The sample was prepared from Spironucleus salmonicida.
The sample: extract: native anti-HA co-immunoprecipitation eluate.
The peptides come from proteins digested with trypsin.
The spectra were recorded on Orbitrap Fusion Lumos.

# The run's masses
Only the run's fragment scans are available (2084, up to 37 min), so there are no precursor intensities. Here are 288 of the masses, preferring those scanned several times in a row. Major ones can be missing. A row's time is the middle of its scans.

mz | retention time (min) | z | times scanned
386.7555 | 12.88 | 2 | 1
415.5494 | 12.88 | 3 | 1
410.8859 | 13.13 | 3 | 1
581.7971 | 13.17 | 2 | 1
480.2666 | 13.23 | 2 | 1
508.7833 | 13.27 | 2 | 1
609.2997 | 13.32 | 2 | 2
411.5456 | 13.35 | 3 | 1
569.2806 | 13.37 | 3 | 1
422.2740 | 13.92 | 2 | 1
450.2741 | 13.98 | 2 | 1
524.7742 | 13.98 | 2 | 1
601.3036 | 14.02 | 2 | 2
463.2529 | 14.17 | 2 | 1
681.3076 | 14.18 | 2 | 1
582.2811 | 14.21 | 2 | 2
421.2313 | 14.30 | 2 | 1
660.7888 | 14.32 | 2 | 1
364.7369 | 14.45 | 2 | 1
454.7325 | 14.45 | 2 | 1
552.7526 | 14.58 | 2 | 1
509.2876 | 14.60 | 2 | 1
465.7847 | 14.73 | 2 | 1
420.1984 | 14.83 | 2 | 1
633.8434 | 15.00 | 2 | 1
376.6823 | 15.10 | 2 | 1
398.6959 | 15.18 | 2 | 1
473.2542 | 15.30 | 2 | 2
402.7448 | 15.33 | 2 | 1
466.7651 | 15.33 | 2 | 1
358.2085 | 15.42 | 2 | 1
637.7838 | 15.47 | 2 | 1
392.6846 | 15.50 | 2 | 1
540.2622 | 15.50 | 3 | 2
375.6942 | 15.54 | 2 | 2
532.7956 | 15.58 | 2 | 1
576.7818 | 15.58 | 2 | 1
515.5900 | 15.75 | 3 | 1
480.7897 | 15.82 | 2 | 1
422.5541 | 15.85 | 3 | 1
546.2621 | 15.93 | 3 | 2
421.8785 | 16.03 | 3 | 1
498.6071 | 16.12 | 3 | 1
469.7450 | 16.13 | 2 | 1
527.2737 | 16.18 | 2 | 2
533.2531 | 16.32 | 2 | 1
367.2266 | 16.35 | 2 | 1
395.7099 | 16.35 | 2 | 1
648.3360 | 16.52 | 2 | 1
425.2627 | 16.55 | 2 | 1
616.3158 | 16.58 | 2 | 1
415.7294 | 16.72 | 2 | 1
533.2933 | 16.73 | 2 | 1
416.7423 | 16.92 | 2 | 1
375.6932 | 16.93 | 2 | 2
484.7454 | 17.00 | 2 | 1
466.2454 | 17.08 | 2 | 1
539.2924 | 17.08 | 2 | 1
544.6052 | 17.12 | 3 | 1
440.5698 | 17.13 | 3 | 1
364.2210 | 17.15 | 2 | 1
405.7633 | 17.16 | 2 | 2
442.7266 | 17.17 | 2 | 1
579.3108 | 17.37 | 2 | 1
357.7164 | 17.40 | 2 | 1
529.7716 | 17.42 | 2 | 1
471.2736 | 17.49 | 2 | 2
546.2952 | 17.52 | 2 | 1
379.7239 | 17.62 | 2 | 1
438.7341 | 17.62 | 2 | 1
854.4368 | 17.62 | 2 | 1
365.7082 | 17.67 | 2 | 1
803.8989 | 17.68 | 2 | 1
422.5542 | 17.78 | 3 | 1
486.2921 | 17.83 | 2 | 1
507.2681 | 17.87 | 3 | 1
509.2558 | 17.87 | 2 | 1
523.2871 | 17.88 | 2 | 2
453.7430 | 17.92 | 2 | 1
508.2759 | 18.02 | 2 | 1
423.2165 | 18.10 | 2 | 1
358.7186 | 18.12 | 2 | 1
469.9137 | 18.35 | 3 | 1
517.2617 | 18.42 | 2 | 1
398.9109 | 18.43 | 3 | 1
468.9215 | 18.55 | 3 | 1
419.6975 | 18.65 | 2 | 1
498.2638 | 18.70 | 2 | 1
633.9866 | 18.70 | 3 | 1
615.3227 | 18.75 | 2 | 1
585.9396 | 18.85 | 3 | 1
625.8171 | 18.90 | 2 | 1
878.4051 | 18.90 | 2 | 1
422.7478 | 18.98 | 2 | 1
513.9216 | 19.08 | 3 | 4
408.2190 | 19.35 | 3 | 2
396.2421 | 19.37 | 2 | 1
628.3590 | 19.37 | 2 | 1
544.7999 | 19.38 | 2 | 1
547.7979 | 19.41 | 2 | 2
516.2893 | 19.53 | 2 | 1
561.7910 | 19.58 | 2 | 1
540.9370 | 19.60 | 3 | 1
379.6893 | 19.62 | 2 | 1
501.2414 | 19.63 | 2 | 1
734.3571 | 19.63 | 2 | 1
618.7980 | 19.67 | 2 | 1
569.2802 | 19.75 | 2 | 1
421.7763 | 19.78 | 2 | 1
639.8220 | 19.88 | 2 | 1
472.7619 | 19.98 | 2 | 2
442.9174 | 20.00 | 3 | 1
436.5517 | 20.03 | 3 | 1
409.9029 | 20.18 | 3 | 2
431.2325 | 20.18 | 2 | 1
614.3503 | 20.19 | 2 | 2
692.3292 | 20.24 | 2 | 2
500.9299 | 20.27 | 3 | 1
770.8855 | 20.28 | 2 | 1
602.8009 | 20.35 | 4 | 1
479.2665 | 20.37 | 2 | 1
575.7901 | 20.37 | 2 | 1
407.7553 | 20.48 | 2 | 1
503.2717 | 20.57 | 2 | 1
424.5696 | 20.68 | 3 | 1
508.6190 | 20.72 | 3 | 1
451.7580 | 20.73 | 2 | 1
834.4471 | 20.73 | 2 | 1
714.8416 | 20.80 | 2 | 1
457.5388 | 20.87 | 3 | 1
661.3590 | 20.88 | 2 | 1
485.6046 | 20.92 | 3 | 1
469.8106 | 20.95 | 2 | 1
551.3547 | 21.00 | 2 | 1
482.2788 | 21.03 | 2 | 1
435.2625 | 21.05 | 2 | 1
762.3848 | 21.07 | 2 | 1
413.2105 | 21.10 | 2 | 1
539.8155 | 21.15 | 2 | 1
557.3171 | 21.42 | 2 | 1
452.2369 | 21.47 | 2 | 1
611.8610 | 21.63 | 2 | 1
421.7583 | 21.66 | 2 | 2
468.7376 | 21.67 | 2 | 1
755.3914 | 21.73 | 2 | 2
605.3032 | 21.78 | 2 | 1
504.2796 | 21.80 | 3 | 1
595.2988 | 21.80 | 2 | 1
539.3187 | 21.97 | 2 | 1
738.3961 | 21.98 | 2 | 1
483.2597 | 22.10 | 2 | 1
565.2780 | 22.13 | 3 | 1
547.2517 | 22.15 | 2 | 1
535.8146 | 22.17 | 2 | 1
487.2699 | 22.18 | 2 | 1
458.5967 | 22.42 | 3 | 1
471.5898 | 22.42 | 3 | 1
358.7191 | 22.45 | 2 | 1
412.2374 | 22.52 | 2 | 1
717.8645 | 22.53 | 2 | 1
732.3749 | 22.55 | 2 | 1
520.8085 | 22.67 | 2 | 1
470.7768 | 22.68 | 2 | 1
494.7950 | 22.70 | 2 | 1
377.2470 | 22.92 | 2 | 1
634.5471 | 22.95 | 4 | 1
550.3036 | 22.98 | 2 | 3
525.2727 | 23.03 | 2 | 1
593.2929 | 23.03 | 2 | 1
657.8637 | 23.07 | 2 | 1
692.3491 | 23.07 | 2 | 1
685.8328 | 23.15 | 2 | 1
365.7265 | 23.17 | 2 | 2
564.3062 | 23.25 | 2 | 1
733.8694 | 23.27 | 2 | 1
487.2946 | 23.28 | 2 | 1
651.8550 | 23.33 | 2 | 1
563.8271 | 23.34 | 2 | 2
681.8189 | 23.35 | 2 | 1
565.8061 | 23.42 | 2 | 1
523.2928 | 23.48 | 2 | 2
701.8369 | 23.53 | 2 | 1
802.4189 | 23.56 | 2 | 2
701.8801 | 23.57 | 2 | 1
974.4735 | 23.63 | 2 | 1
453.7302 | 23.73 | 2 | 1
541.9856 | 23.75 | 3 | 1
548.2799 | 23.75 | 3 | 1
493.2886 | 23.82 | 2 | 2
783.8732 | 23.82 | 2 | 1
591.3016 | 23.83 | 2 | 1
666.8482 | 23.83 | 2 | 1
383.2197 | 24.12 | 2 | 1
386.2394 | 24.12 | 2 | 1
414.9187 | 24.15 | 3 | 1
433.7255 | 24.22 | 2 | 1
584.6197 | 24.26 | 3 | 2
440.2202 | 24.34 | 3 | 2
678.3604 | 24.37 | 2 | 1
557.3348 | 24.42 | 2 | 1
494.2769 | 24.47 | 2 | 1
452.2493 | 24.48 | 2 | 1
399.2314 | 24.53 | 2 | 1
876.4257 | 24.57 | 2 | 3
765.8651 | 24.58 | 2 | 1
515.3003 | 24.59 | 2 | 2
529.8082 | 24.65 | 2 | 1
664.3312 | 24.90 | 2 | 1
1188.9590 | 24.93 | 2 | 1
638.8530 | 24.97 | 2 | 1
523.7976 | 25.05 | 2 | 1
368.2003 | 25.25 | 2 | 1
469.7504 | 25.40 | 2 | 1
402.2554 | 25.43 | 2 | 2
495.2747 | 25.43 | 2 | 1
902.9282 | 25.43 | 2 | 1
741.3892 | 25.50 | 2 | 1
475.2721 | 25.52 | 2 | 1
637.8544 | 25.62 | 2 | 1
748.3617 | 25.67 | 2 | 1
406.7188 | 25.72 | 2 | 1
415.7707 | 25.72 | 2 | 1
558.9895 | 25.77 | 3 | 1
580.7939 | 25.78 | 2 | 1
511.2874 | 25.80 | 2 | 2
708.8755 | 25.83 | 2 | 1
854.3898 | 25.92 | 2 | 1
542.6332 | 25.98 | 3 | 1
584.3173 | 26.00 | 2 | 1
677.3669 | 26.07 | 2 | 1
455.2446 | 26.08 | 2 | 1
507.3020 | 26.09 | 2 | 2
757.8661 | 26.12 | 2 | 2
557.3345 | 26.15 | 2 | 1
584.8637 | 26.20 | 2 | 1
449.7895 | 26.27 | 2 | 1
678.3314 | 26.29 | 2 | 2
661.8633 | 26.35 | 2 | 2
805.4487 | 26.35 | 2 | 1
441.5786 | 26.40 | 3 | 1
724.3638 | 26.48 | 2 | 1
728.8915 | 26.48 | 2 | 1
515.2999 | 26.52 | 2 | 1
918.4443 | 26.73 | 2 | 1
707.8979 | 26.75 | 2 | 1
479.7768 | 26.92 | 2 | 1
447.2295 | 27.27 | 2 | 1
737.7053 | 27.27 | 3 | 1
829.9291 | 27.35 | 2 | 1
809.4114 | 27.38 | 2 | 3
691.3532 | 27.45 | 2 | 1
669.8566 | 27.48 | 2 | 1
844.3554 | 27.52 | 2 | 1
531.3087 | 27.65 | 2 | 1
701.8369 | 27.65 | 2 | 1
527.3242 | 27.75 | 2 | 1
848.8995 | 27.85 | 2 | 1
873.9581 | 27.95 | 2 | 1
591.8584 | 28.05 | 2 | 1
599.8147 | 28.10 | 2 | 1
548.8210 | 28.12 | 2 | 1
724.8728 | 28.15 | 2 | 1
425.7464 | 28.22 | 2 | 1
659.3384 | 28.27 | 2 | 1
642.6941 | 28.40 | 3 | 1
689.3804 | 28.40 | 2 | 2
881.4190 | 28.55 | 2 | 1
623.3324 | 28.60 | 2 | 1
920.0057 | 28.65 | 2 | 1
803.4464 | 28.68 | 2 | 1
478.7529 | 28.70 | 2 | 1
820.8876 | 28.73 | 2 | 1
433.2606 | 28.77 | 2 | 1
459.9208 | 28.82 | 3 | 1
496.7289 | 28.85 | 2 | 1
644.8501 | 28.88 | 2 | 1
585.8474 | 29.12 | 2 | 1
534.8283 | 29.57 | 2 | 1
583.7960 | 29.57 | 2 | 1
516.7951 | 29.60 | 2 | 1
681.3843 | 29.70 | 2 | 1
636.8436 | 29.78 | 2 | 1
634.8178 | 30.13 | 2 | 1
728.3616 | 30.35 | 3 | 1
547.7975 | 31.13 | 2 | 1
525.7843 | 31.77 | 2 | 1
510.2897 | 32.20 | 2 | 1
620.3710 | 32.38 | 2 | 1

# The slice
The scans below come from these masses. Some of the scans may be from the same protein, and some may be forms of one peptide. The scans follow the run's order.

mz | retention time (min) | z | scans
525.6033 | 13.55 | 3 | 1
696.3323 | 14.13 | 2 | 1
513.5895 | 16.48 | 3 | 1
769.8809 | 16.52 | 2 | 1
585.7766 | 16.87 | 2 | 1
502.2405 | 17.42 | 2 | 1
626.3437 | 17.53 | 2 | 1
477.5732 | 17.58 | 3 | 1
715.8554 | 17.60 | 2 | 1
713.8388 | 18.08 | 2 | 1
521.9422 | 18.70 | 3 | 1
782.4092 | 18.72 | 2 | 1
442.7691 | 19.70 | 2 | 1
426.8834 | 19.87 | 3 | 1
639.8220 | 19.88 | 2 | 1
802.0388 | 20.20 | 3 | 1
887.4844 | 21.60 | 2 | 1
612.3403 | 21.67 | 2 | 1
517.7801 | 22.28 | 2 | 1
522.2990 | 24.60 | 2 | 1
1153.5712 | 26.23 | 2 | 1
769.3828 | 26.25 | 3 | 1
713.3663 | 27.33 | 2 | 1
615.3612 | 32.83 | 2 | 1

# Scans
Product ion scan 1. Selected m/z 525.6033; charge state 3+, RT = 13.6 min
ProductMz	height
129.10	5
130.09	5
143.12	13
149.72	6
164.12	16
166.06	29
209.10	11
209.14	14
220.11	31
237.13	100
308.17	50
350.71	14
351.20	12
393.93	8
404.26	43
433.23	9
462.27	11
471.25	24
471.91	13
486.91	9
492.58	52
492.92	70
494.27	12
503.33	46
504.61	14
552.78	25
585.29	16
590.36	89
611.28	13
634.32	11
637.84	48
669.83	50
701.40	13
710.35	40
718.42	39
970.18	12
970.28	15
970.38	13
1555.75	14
Annotated peaks:
404.26  y3
503.33  y4
590.36  y5
718.42  y6
433.23  y7(2+)
634.32  y11(2+)
669.83  y12(2+)
492.58  y13(3+)
237.13  b2
308.17  b3
494.27  b5
710.35  b7
129.10  y1-18
130.09  y1-17
701.40  y6-17
350.71  y6-18(2+)
351.20  y6-17(2+)
637.84  y12-64(2+)
209.14  a2
209.10  internal HA
492.92  y13(3+) iso1
Top hit: VHAVSTDM[Oxidation]QSVTRK
Chance of being right: 99%
Other candidates: nothing close
Source protein: Uncharacterized protein (SS50377_14156, V6LYH7)

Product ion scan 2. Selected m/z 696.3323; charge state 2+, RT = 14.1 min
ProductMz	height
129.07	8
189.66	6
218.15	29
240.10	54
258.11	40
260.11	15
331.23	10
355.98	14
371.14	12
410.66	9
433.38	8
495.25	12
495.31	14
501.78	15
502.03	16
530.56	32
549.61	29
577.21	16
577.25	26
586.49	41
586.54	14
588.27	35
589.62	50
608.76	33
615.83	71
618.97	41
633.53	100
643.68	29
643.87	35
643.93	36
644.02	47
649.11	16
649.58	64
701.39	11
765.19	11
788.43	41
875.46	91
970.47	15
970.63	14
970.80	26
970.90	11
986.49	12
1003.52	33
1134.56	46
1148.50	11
Annotated peaks:
218.15  y2
331.23  y3
701.39  y6
788.43  y7
875.46  y8
1003.52  y9
1134.56  y10
258.11  b2
986.49  y9-17
240.10  b2-18
371.14  b3-18
Top hit: EQMQSSNQQIAK
Chance of being right: 99%
Other candidates: nothing close
Source protein: Uncharacterized protein (SS50377_14156, V6LYH7)

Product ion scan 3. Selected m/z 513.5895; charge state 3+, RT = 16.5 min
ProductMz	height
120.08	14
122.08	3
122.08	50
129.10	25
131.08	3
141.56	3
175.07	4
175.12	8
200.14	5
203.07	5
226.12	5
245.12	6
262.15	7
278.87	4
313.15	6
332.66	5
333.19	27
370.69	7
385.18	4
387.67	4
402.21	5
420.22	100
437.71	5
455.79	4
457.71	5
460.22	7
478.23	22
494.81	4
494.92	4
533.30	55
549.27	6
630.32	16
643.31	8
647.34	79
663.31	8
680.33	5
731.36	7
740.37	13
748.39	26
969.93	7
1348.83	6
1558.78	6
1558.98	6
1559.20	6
Annotated peaks:
175.12  y1
262.15  y2
333.19  y3
420.22  y4
533.30  y5
647.34  y6
748.39  y7
203.07  b2
478.23  b4
549.27  b5
663.31  b6
245.12  y2-17
402.21  y4-18
630.32  y6-17
731.36  y7-17
313.15  b3-18
460.22  b4-18
387.67  b7-17(2+)
437.71  b8-18(2+)
175.07  a2
120.08  imm F
Top hit: SDKFANQTNLSASR
Chance of being right: 99%
Other candidates: nothing close
Source protein: Uncharacterized protein (SS50377_14156, V6LYH7)

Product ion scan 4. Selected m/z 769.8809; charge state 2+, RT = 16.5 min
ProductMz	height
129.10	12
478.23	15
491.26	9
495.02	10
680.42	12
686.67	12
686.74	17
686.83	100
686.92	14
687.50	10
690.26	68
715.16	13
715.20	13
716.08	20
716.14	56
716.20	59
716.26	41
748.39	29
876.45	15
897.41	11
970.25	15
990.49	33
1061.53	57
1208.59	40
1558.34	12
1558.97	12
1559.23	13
Annotated peaks:
748.39  y7
876.45  y8
990.49  y9
1061.53  y10
1208.59  y11
478.23  b4
Top hit: SDKFANQTNLSASR
Chance of being right: 90%
Other candidates: nothing close
Source protein: Uncharacterized protein (SS50377_14156, V6LYH7)

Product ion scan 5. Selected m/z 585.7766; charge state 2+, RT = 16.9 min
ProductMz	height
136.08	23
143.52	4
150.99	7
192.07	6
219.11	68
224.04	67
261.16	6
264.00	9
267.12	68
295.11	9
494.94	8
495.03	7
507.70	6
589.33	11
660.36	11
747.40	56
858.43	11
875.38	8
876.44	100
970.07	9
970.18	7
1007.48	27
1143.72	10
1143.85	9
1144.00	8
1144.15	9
Annotated peaks:
261.16  y2
589.33  y5
660.36  y6
747.40  y7
876.44  y8
1007.48  y9
295.11  b2
858.43  y8-18
267.12  a2
136.08  imm Y
Top hit: YMESASQLNK
Chance of being right: 99%
Other candidates: nothing close
Source protein: CS domain-containing protein (SS50377_12625, V6LRM2)

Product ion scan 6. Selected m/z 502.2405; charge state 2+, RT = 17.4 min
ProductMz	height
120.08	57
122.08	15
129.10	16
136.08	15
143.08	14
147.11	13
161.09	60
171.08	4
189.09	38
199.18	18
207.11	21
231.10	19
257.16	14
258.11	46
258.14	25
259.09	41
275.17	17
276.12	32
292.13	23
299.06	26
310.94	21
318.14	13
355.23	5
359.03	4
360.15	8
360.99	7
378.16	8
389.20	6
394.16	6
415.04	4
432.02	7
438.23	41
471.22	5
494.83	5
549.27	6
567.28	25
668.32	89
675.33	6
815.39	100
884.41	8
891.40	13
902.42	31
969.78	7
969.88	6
Annotated peaks:
147.11  y1
275.17  y2
438.23  y3
567.28  y4
668.32  y5
815.39  y6
902.42  y7
189.09  b2
129.10  y1-18
257.16  y2-18
258.14  y2-17
549.27  y4-18
884.41  y7-18
171.08  b2-18
318.14  b3-18
161.09  a2
231.10  internal TE
292.13  internal YQ
360.15  internal FTE-18
378.16  internal FTE
394.16  internal TEY
120.08  imm F
136.08  imm Y
Top hit: TSFTEYQK
Chance of being right: 99%
Other candidates: nothing close
Source protein: Uncharacterized protein (SS50377_14156, V6LYH7)

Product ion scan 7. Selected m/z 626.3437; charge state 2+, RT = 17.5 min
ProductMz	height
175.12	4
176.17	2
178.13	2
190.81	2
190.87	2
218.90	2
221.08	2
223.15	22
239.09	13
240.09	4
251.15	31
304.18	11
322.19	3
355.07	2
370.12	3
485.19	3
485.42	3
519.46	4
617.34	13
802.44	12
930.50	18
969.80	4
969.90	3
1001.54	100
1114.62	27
Annotated peaks:
175.12  y1
802.44  y7
930.50  y8
1001.54  y9
1114.62  y10
251.15  b2
322.19  b3
304.18  b3-18
223.15  a2
617.34  parent-18(2+)
Top hit: HLAQSEQLAVR
Chance of being right: 99%
Other candidates: nothing close
Source protein: CS domain-containing protein (SS50377_12625, V6LRM2)

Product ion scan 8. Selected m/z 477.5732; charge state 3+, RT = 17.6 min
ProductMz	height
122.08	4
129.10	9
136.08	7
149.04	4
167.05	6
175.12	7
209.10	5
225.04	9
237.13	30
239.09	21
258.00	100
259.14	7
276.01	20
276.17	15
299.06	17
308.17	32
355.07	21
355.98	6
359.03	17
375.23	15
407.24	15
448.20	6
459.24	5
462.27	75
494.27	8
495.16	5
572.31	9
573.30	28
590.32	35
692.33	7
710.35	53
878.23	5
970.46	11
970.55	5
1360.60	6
Compared with scan 1, the neutral mass is about 144.09 Da lighter. Recurring here: scan 1's b2, b3, b5 and b7.
Annotated peaks:
175.12  y1
276.17  y2
375.23  y3
462.27  y4
590.32  y5
237.13  b2
308.17  b3
407.24  b4
494.27  b5
710.35  b7
259.14  y2-17
572.31  y5-18
573.30  y5-17
692.33  b7-18
209.10  internal HA
Top hit: VHAVSTDMQSVTR
Chance of being right: 99%
Other candidates: nothing close
Source protein: Uncharacterized protein (SS50377_14156, V6LYH7)

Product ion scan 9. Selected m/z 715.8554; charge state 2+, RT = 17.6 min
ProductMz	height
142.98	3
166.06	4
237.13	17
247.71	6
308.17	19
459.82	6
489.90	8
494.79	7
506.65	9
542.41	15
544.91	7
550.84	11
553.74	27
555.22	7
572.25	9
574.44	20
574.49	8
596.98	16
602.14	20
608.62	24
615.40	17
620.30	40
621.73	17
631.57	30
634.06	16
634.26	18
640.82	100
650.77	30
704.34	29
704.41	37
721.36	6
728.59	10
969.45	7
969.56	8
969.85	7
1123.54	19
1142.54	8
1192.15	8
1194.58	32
Annotated peaks:
721.36  y6
1123.54  y10
1194.58  y11
237.13  b2
308.17  b3
969.45  b9
704.34  y6-17
Top hit: VHAVSTDMQSVTR
Chance of being right: 90%
Other candidates: nothing close
Source protein: Uncharacterized protein (SS50377_14156, V6LYH7)

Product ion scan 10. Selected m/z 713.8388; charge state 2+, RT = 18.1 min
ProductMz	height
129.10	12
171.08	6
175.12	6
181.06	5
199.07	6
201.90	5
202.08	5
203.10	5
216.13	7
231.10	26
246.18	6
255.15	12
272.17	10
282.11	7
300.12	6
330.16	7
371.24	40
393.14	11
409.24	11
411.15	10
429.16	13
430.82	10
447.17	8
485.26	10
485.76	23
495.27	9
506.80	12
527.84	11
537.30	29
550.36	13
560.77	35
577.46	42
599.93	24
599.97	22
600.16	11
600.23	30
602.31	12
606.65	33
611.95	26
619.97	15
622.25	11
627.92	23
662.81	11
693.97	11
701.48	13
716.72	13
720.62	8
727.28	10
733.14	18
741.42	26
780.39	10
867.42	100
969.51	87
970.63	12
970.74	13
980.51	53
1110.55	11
Annotated peaks:
246.18  y2
409.24  y3
537.30  y4
780.39  y6
867.42  y7
980.51  y8
447.17  b4
129.10  y1-18
199.07  b2-18
300.12  b3-18
429.16  b4-18
330.16  internal EIS
Top hit: ESTEISNEQYVK
Chance of being right: 99%
Other candidates: nothing close
Source protein: Uncharacterized protein (SS50377_14156, V6LYH7)

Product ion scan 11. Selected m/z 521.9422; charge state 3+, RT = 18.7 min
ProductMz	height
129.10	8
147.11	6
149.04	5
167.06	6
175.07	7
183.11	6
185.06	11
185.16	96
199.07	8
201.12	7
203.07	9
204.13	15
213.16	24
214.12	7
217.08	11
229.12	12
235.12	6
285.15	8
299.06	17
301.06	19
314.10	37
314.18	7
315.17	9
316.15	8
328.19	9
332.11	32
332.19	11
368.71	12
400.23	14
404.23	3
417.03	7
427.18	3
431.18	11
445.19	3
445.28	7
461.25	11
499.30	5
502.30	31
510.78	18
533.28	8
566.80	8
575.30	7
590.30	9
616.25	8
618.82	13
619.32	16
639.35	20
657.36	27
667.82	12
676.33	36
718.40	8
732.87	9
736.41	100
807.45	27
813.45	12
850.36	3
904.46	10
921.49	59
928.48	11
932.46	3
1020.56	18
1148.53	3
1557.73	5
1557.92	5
Annotated peaks:
147.11  y1
204.13  y2
332.19  y3
445.28  y4
502.30  y5
639.35  y6
736.41  y7
368.71  y7(2+)
807.45  y8
404.23  y8(2+)
921.49  y9
461.25  y9(2+)
1020.56  y10
510.78  y10(2+)
575.30  y11(2+)
618.82  y12(2+)
676.33  y13(2+)
732.87  y14(2+)
213.16  b2
328.19  b3
129.10  y1-18
314.18  y3-18
315.17  y3-17
904.46  y9-17
667.82  y13-17(2+)
185.16  a2
175.07  internal DS-28
185.06  internal DS-18
199.07  internal SE-18
201.12  internal LD-28
203.07  internal DS
214.12  internal VN
217.08  internal SE
229.12  internal LD
235.12  internal PH
285.15  internal VNA
314.10  internal DSE-18
316.15  internal LDS
332.11  internal DSE
431.18  internal DSEV
445.19  internal LDSE
533.28  internal PHGIQ
619.32  y12(2+) iso1
Top hit: VLDSEVNAPHGIQGK
Chance of being right: 99%
Other candidates: nothing close
Source protein: Uncharacterized protein (SS50377_14156, V6LYH7)

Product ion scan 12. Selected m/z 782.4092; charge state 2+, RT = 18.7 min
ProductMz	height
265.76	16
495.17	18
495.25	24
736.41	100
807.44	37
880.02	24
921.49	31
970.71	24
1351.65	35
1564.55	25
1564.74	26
Same neutral mass as scan 11, at another charge and at about the same time. Shared peaks include scan 11's y7, y8 and y9.
Annotated peaks:
736.41  y7
807.44  y8
921.49  y9
1351.65  y13
Top hit: VLDSEVNAPHGIQGK
Chance of being right: 90%
Other candidates: nothing close
Source protein: Uncharacterized protein (SS50377_14156, V6LYH7)

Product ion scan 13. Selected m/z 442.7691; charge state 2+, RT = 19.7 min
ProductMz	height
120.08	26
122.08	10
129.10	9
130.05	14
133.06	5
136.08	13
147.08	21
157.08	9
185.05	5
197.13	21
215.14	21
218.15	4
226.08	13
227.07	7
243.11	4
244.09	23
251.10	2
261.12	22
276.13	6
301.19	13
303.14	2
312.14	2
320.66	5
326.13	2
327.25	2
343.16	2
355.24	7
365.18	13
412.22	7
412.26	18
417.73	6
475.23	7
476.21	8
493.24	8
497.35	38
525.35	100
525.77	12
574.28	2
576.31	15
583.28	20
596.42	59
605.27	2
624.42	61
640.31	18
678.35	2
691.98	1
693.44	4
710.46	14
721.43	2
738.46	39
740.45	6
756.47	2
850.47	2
Annotated peaks:
147.08  y1
261.12  y2
355.24  b3
412.26  b4
525.35  b5
624.42  b6
738.46  b7
130.05  y1-17
243.11  y2-18
244.09  y2-17
343.16  y3-17
721.43  b7-17
327.25  a3
497.35  a5
596.42  a6
710.46  a7
Top hit: RVVGLVNQ
Chance of being right: 99%
Other candidates: nothing close
Source protein: CS domain-containing protein (SS50377_12625, V6LRM2)

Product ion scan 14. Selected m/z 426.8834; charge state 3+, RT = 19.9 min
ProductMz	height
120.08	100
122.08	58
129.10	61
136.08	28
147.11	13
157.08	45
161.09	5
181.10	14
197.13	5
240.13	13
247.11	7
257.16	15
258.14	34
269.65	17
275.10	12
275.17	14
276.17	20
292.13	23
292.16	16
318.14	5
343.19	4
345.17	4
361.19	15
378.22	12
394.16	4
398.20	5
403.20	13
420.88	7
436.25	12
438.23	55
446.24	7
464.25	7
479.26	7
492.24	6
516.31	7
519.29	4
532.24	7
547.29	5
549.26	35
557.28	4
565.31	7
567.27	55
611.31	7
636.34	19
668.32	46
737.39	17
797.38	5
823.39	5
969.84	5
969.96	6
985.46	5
Compared with scan 6, the neutral mass is about 275.16 Da heavier. Shared peaks include scan 6's y1, y2, y3, y4 and y5. Shifted by that mass: scan 6's b2 to 464.25 (b4 here).
Annotated peaks:
147.11  y1
275.17  y2
438.23  y3
567.27  y4
668.32  y5
276.17  b2
464.25  b4
611.31  b5
129.10  y1-18
257.16  y2-18
258.14  y2-17
549.26  y4-18
797.38  y6-18
985.46  y8-18
557.28  y9-18(2+)
446.24  b4-18
823.39  b7-18
436.25  a4
420.88  parent-18(3+)
292.13  internal YQ
394.16  internal TEY
120.08  imm F
136.08  imm Y
Top hit: FKTSFTEYQK
Chance of being right: 99%
Other candidates: nothing close
Source protein: Uncharacterized protein (SS50377_14156, V6LYH7)

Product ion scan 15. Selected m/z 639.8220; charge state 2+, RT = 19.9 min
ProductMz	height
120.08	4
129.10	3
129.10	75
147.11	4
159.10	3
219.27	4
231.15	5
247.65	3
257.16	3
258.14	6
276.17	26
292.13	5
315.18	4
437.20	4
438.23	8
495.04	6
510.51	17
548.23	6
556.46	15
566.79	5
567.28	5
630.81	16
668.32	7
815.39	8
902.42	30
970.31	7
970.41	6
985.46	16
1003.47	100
Same neutral mass as scan 14, at another charge and at about the same time. Shared peaks include scan 14's b2, y1, y3, y4 and y5.
Annotated peaks:
147.11  y1
438.23  y3
567.28  y4
668.32  y5
815.39  y6
902.42  y7
1003.47  y8
276.17  b2
129.10  y1-18
257.16  y2-18
258.14  y2-17
985.46  y8-18
630.81  parent-18(2+)
292.13  internal YQ
437.20  internal TSFT
120.08  imm F
Top hit: FKTSFTEYQK
Chance of being right: 99%
Other candidates: nothing close
Source protein: Uncharacterized protein (SS50377_14156, V6LYH7)

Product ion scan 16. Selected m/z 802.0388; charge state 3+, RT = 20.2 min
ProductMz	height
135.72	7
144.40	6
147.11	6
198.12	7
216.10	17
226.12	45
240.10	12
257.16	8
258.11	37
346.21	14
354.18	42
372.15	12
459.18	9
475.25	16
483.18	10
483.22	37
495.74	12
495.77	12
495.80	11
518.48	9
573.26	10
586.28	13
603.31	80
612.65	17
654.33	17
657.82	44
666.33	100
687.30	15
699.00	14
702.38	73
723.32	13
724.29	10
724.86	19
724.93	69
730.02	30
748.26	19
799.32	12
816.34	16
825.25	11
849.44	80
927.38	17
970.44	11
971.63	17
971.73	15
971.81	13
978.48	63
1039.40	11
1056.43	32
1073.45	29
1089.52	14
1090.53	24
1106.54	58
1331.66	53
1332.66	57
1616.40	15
Annotated peaks:
147.11  y1
346.21  y3
475.25  y4
603.31  y5
702.38  y6
849.44  y7
978.48  y8
1106.54  y9
1331.66  y11
666.33  y11(2+)
216.10  b2
573.26  b5
687.30  b6
816.34  b7
1073.45  b9
257.16  y2-18
586.28  y5-17
1089.52  y9-17
657.82  y11-17(2+)
799.32  b7-17
927.38  b8-17
1056.43  b9-17
198.12  internal PQ-28
226.12  internal PQ
240.10  internal EQ-18
258.11  internal EQ
354.18  internal PQQ
372.15  internal QNE
483.22  internal QEPQ
1332.66  y11 iso1
Top hit: NTTQQNEQEPQQEFVQEAQK
Chance of being right: 99%
Other candidates: nothing close
Source protein: Uncharacterized protein (SS50377_14156, V6LYH7)

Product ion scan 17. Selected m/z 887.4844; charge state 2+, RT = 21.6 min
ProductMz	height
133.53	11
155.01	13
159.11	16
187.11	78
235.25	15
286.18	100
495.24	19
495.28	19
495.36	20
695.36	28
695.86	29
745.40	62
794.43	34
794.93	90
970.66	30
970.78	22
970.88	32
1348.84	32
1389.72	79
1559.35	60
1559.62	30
Annotated peaks:
1389.72  y12
695.36  y12(2+)
794.43  y14(2+)
187.11  b2
286.18  b3
159.11  a2
695.86  y12(2+) iso1
Top hit: SVVVGENTEKEITLQK
Chance of being right: 60%
Other candidates: nothing close
Source protein: Uncharacterized protein (SS50377_14156, V6LYH7), if the peptide is right

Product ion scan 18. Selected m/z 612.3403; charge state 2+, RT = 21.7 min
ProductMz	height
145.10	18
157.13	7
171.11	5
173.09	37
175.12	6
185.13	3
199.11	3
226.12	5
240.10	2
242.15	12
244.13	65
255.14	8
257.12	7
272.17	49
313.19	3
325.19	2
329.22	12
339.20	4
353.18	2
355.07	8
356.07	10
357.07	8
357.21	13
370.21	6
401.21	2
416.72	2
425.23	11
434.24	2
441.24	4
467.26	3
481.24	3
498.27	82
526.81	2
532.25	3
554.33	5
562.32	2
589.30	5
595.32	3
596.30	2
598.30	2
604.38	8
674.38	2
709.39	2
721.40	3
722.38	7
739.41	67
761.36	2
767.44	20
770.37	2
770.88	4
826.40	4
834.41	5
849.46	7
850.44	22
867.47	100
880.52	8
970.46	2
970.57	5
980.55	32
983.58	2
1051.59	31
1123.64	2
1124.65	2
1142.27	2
Annotated peaks:
175.12  y1
272.17  y2
401.21  y3
498.27  y4
739.41  y6
370.21  y6(2+)
867.47  y7
434.24  y7(2+)
980.55  y8
1051.59  y9
173.09  b2
244.13  b3
357.21  b4
255.14  y2-17
481.24  y4-17
721.40  y6-18
722.38  y6-17
849.46  y7-18
850.44  y7-17
425.23  y7-18(2+)
226.12  b3-18
339.20  b4-18
467.26  b5-18
595.32  b6-18
596.30  b6-17
709.39  b7-17
145.10  a2
329.22  a4
157.13  internal AI-28
185.13  internal AI
257.12  internal QQ
313.19  internal AIQ
441.24  internal AIQQ
Top hit: TAAIQQLPEPR
Chance of being right: 99%
Other candidates: nothing close
Source protein: CS domain-containing protein (SS50377_12625, V6LRM2)
Another precursor seems to contribute: VAATLYSTLKR, charge 2, m/z 611.86; its peaks: b2 171.11, b3 242.15, y5 604.38, y6 767.44, y7 880.52, y10 1123.64

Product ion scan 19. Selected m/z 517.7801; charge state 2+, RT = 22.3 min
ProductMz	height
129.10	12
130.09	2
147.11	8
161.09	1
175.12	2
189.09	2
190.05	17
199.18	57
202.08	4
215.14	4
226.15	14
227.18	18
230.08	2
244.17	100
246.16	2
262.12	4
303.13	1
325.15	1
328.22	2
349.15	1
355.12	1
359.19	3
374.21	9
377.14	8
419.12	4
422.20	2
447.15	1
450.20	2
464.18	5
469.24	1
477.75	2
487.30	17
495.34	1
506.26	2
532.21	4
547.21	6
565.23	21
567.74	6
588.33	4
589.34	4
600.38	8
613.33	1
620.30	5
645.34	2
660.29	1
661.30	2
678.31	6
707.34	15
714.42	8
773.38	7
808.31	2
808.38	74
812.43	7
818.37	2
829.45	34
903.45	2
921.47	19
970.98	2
Annotated peaks:
147.11  y1
244.17  y2
359.19  y3
506.26  y4
620.30  y5
707.34  y6
808.38  y7
921.47  y8
227.18  b2
328.22  b3
129.10  y1-18
130.09  y1-17
226.15  y2-18
903.45  y8-18
773.38  b7-18
199.18  a2
161.09  internal TS-28
189.09  internal TS
202.08  internal SN
215.14  internal LT
262.12  internal NF
303.13  internal TSN
349.15  internal SNF
377.14  internal NFD
450.20  internal TSNF
464.18  internal SNFD
Top hit: ILTSNFDPK
Chance of being right: 99%
Other candidates: nothing close
Source protein: CS domain-containing protein (SS50377_12625, V6LRM2)

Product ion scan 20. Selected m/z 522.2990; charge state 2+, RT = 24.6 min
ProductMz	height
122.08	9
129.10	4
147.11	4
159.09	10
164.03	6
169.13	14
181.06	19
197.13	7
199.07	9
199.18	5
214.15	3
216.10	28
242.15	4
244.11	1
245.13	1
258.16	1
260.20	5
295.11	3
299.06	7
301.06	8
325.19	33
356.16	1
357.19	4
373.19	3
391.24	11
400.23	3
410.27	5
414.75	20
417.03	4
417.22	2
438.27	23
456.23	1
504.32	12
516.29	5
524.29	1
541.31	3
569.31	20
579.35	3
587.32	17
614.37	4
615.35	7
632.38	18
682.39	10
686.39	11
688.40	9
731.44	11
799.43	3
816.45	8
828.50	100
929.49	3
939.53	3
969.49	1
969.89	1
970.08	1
Annotated peaks:
147.11  y1
260.20  y2
391.24  y3
504.32  y4
632.38  y5
731.44  y6
828.50  y7
414.75  y7(2+)
216.10  b2
129.10  y1-18
615.35  y5-17
939.53  y8-17
199.07  b2-17
169.13  internal PV-28
197.13  internal PV
214.15  internal QI-28
242.15  internal QI
245.13  internal IM
325.19  internal QPV
373.19  internal QIM
438.27  internal PVQI
569.31  internal PVQIM
682.39  internal PVQIML
Top hit: SQPVQIMLK
Chance of being right: 99%
Other candidates: nothing close
Source protein: CS domain-containing protein (SS50377_12625, V6LRM2)

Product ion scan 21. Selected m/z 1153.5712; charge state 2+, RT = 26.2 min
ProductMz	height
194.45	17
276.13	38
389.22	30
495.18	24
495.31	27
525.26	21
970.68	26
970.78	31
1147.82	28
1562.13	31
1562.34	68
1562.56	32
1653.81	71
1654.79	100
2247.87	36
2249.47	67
Annotated peaks:
525.26  y4
1653.81  y15
276.13  b2
389.22  b3
Top hit: QFIYTPTSNLTNSNTVSYQK
Chance of being right: 60%
Other candidates: nothing close
Source protein: Uncharacterized protein (SS50377_14156, V6LYH7), if the peptide is right

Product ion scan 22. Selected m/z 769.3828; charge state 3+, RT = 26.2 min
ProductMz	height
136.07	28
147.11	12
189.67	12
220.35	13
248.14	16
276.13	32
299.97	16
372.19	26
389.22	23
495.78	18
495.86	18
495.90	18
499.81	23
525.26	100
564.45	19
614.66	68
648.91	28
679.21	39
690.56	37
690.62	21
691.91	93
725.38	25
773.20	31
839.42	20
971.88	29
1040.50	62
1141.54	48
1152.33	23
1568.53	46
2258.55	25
Annotated peaks:
147.11  y1
525.26  y4
725.38  y6
839.42  y7
1040.50  y9
1141.54  y10
276.13  b2
389.22  b3
372.19  b3-17
248.14  a2
136.07  imm Y
Top hit: QFIYTPTSNLTNSNTVSYQK
Chance of being right: 90%
Other candidates: nothing close
Source protein: Uncharacterized protein (SS50377_14156, V6LYH7)

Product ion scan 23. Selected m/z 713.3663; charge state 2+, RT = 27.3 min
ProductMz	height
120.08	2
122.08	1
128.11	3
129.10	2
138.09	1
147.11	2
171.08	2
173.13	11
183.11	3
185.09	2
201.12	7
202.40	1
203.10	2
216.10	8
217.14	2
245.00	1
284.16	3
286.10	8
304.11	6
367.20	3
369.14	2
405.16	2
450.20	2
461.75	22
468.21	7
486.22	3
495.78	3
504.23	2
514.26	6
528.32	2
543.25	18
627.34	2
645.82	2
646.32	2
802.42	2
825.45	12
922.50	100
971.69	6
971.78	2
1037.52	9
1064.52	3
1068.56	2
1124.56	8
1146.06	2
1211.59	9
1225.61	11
Annotated peaks:
147.11  y1
367.20  y3
514.26  y4
627.34  y5
825.45  y7
922.50  y8
461.75  y8(2+)
1037.52  y9
1124.56  y10
1225.61  y11
201.12  b2
504.23  b5
129.10  y1-18
183.11  b2-18
284.16  b3-18
486.22  b5-18
173.13  a2
185.09  internal TT-18
203.10  internal TT
286.10  internal TSD-18
304.11  internal TSD
405.16  internal TTSD
120.08  imm F
Top hit: VTTSDPPTLFGYK
Chance of being right: 99%
Other candidates: nothing close
Source protein: Uncharacterized protein (SS50377_14156, V6LYH7)

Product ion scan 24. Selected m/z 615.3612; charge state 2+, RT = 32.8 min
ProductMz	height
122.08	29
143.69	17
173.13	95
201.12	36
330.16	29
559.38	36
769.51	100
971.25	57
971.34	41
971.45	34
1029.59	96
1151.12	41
Annotated peaks:
559.38  y5
769.51  y7
1029.59  y9
201.12  b2
330.16  b3
173.13  a2
Top hit: TVEMPIISIVK
Chance of being right: 90%
Other candidates: nothing close
Source protein: Uncharacterized protein (SS50377_14156, V6LYH7)

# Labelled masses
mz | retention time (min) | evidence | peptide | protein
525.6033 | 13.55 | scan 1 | VHAVSTDM[Oxidation]QSVTRK | Uncharacterized protein (V6LYH7)
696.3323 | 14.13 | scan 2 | EQMQSSNQQIAK | Uncharacterized protein (V6LYH7)
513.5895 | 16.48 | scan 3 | SDKFANQTNLSASR | Uncharacterized protein (V6LYH7)
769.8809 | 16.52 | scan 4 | SDKFANQTNLSASR | Uncharacterized protein (V6LYH7)
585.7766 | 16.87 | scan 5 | YMESASQLNK | CS domain-containing protein (V6LRM2)
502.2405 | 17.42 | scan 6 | TSFTEYQK | Uncharacterized protein (V6LYH7)
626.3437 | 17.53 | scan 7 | HLAQSEQLAVR | CS domain-containing protein (V6LRM2)
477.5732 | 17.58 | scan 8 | VHAVSTDMQSVTR | Uncharacterized protein (V6LYH7)
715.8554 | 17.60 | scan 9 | VHAVSTDMQSVTR | Uncharacterized protein (V6LYH7)
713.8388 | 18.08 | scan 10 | ESTEISNEQYVK | Uncharacterized protein (V6LYH7)
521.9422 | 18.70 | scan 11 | VLDSEVNAPHGIQGK | Uncharacterized protein (V6LYH7)
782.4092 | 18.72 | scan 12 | VLDSEVNAPHGIQGK | Uncharacterized protein (V6LYH7)
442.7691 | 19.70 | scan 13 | RVVGLVNQ | CS domain-containing protein (V6LRM2)
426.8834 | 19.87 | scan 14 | FKTSFTEYQK | Uncharacterized protein (V6LYH7)
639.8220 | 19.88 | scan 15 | FKTSFTEYQK | Uncharacterized protein (V6LYH7)
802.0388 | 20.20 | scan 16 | NTTQQNEQEPQQEFVQEAQK | Uncharacterized protein (V6LYH7)
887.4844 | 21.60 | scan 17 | SVVVGENTEKEITLQK (uncertain) | Uncharacterized protein (V6LYH7), if the peptide is right
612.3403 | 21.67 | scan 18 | TAAIQQLPEPR | CS domain-containing protein (V6LRM2)
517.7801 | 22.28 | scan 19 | ILTSNFDPK | CS domain-containing protein (V6LRM2)
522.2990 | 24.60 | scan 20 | SQPVQIMLK | CS domain-containing protein (V6LRM2)
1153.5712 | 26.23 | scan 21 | QFIYTPTSNLTNSNTVSYQK (uncertain) | Uncharacterized protein (V6LYH7), if the peptide is right
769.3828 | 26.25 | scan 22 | QFIYTPTSNLTNSNTVSYQK | Uncharacterized protein (V6LYH7)
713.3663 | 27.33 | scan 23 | VTTSDPPTLFGYK | Uncharacterized protein (V6LYH7)
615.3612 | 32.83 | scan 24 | TVEMPIISIVK | Uncharacterized protein (V6LYH7)

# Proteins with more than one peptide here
- Scans 1, 2, 3, 4, 6, 8, 9, 10, 11, 12, 14, 15, 16, 22, 23 and 24: 12 peptides of Uncharacterized protein (SS50377_14156, V6LYH7). These scans cover residues 17-57, 63-75, 85-98, 105-116, 129-148, 212-240 and 280-291 of its 371 residues. Scans 17 and 21 may belong here too.
- Scans 5, 7, 13, 18, 19 and 20: 6 peptides of CS domain-containing protein (SS50377_12625, V6LRM2). These scans cover residues 88-98, 156-175, 216-224, 329-338 and 352-359 of its 359 residues.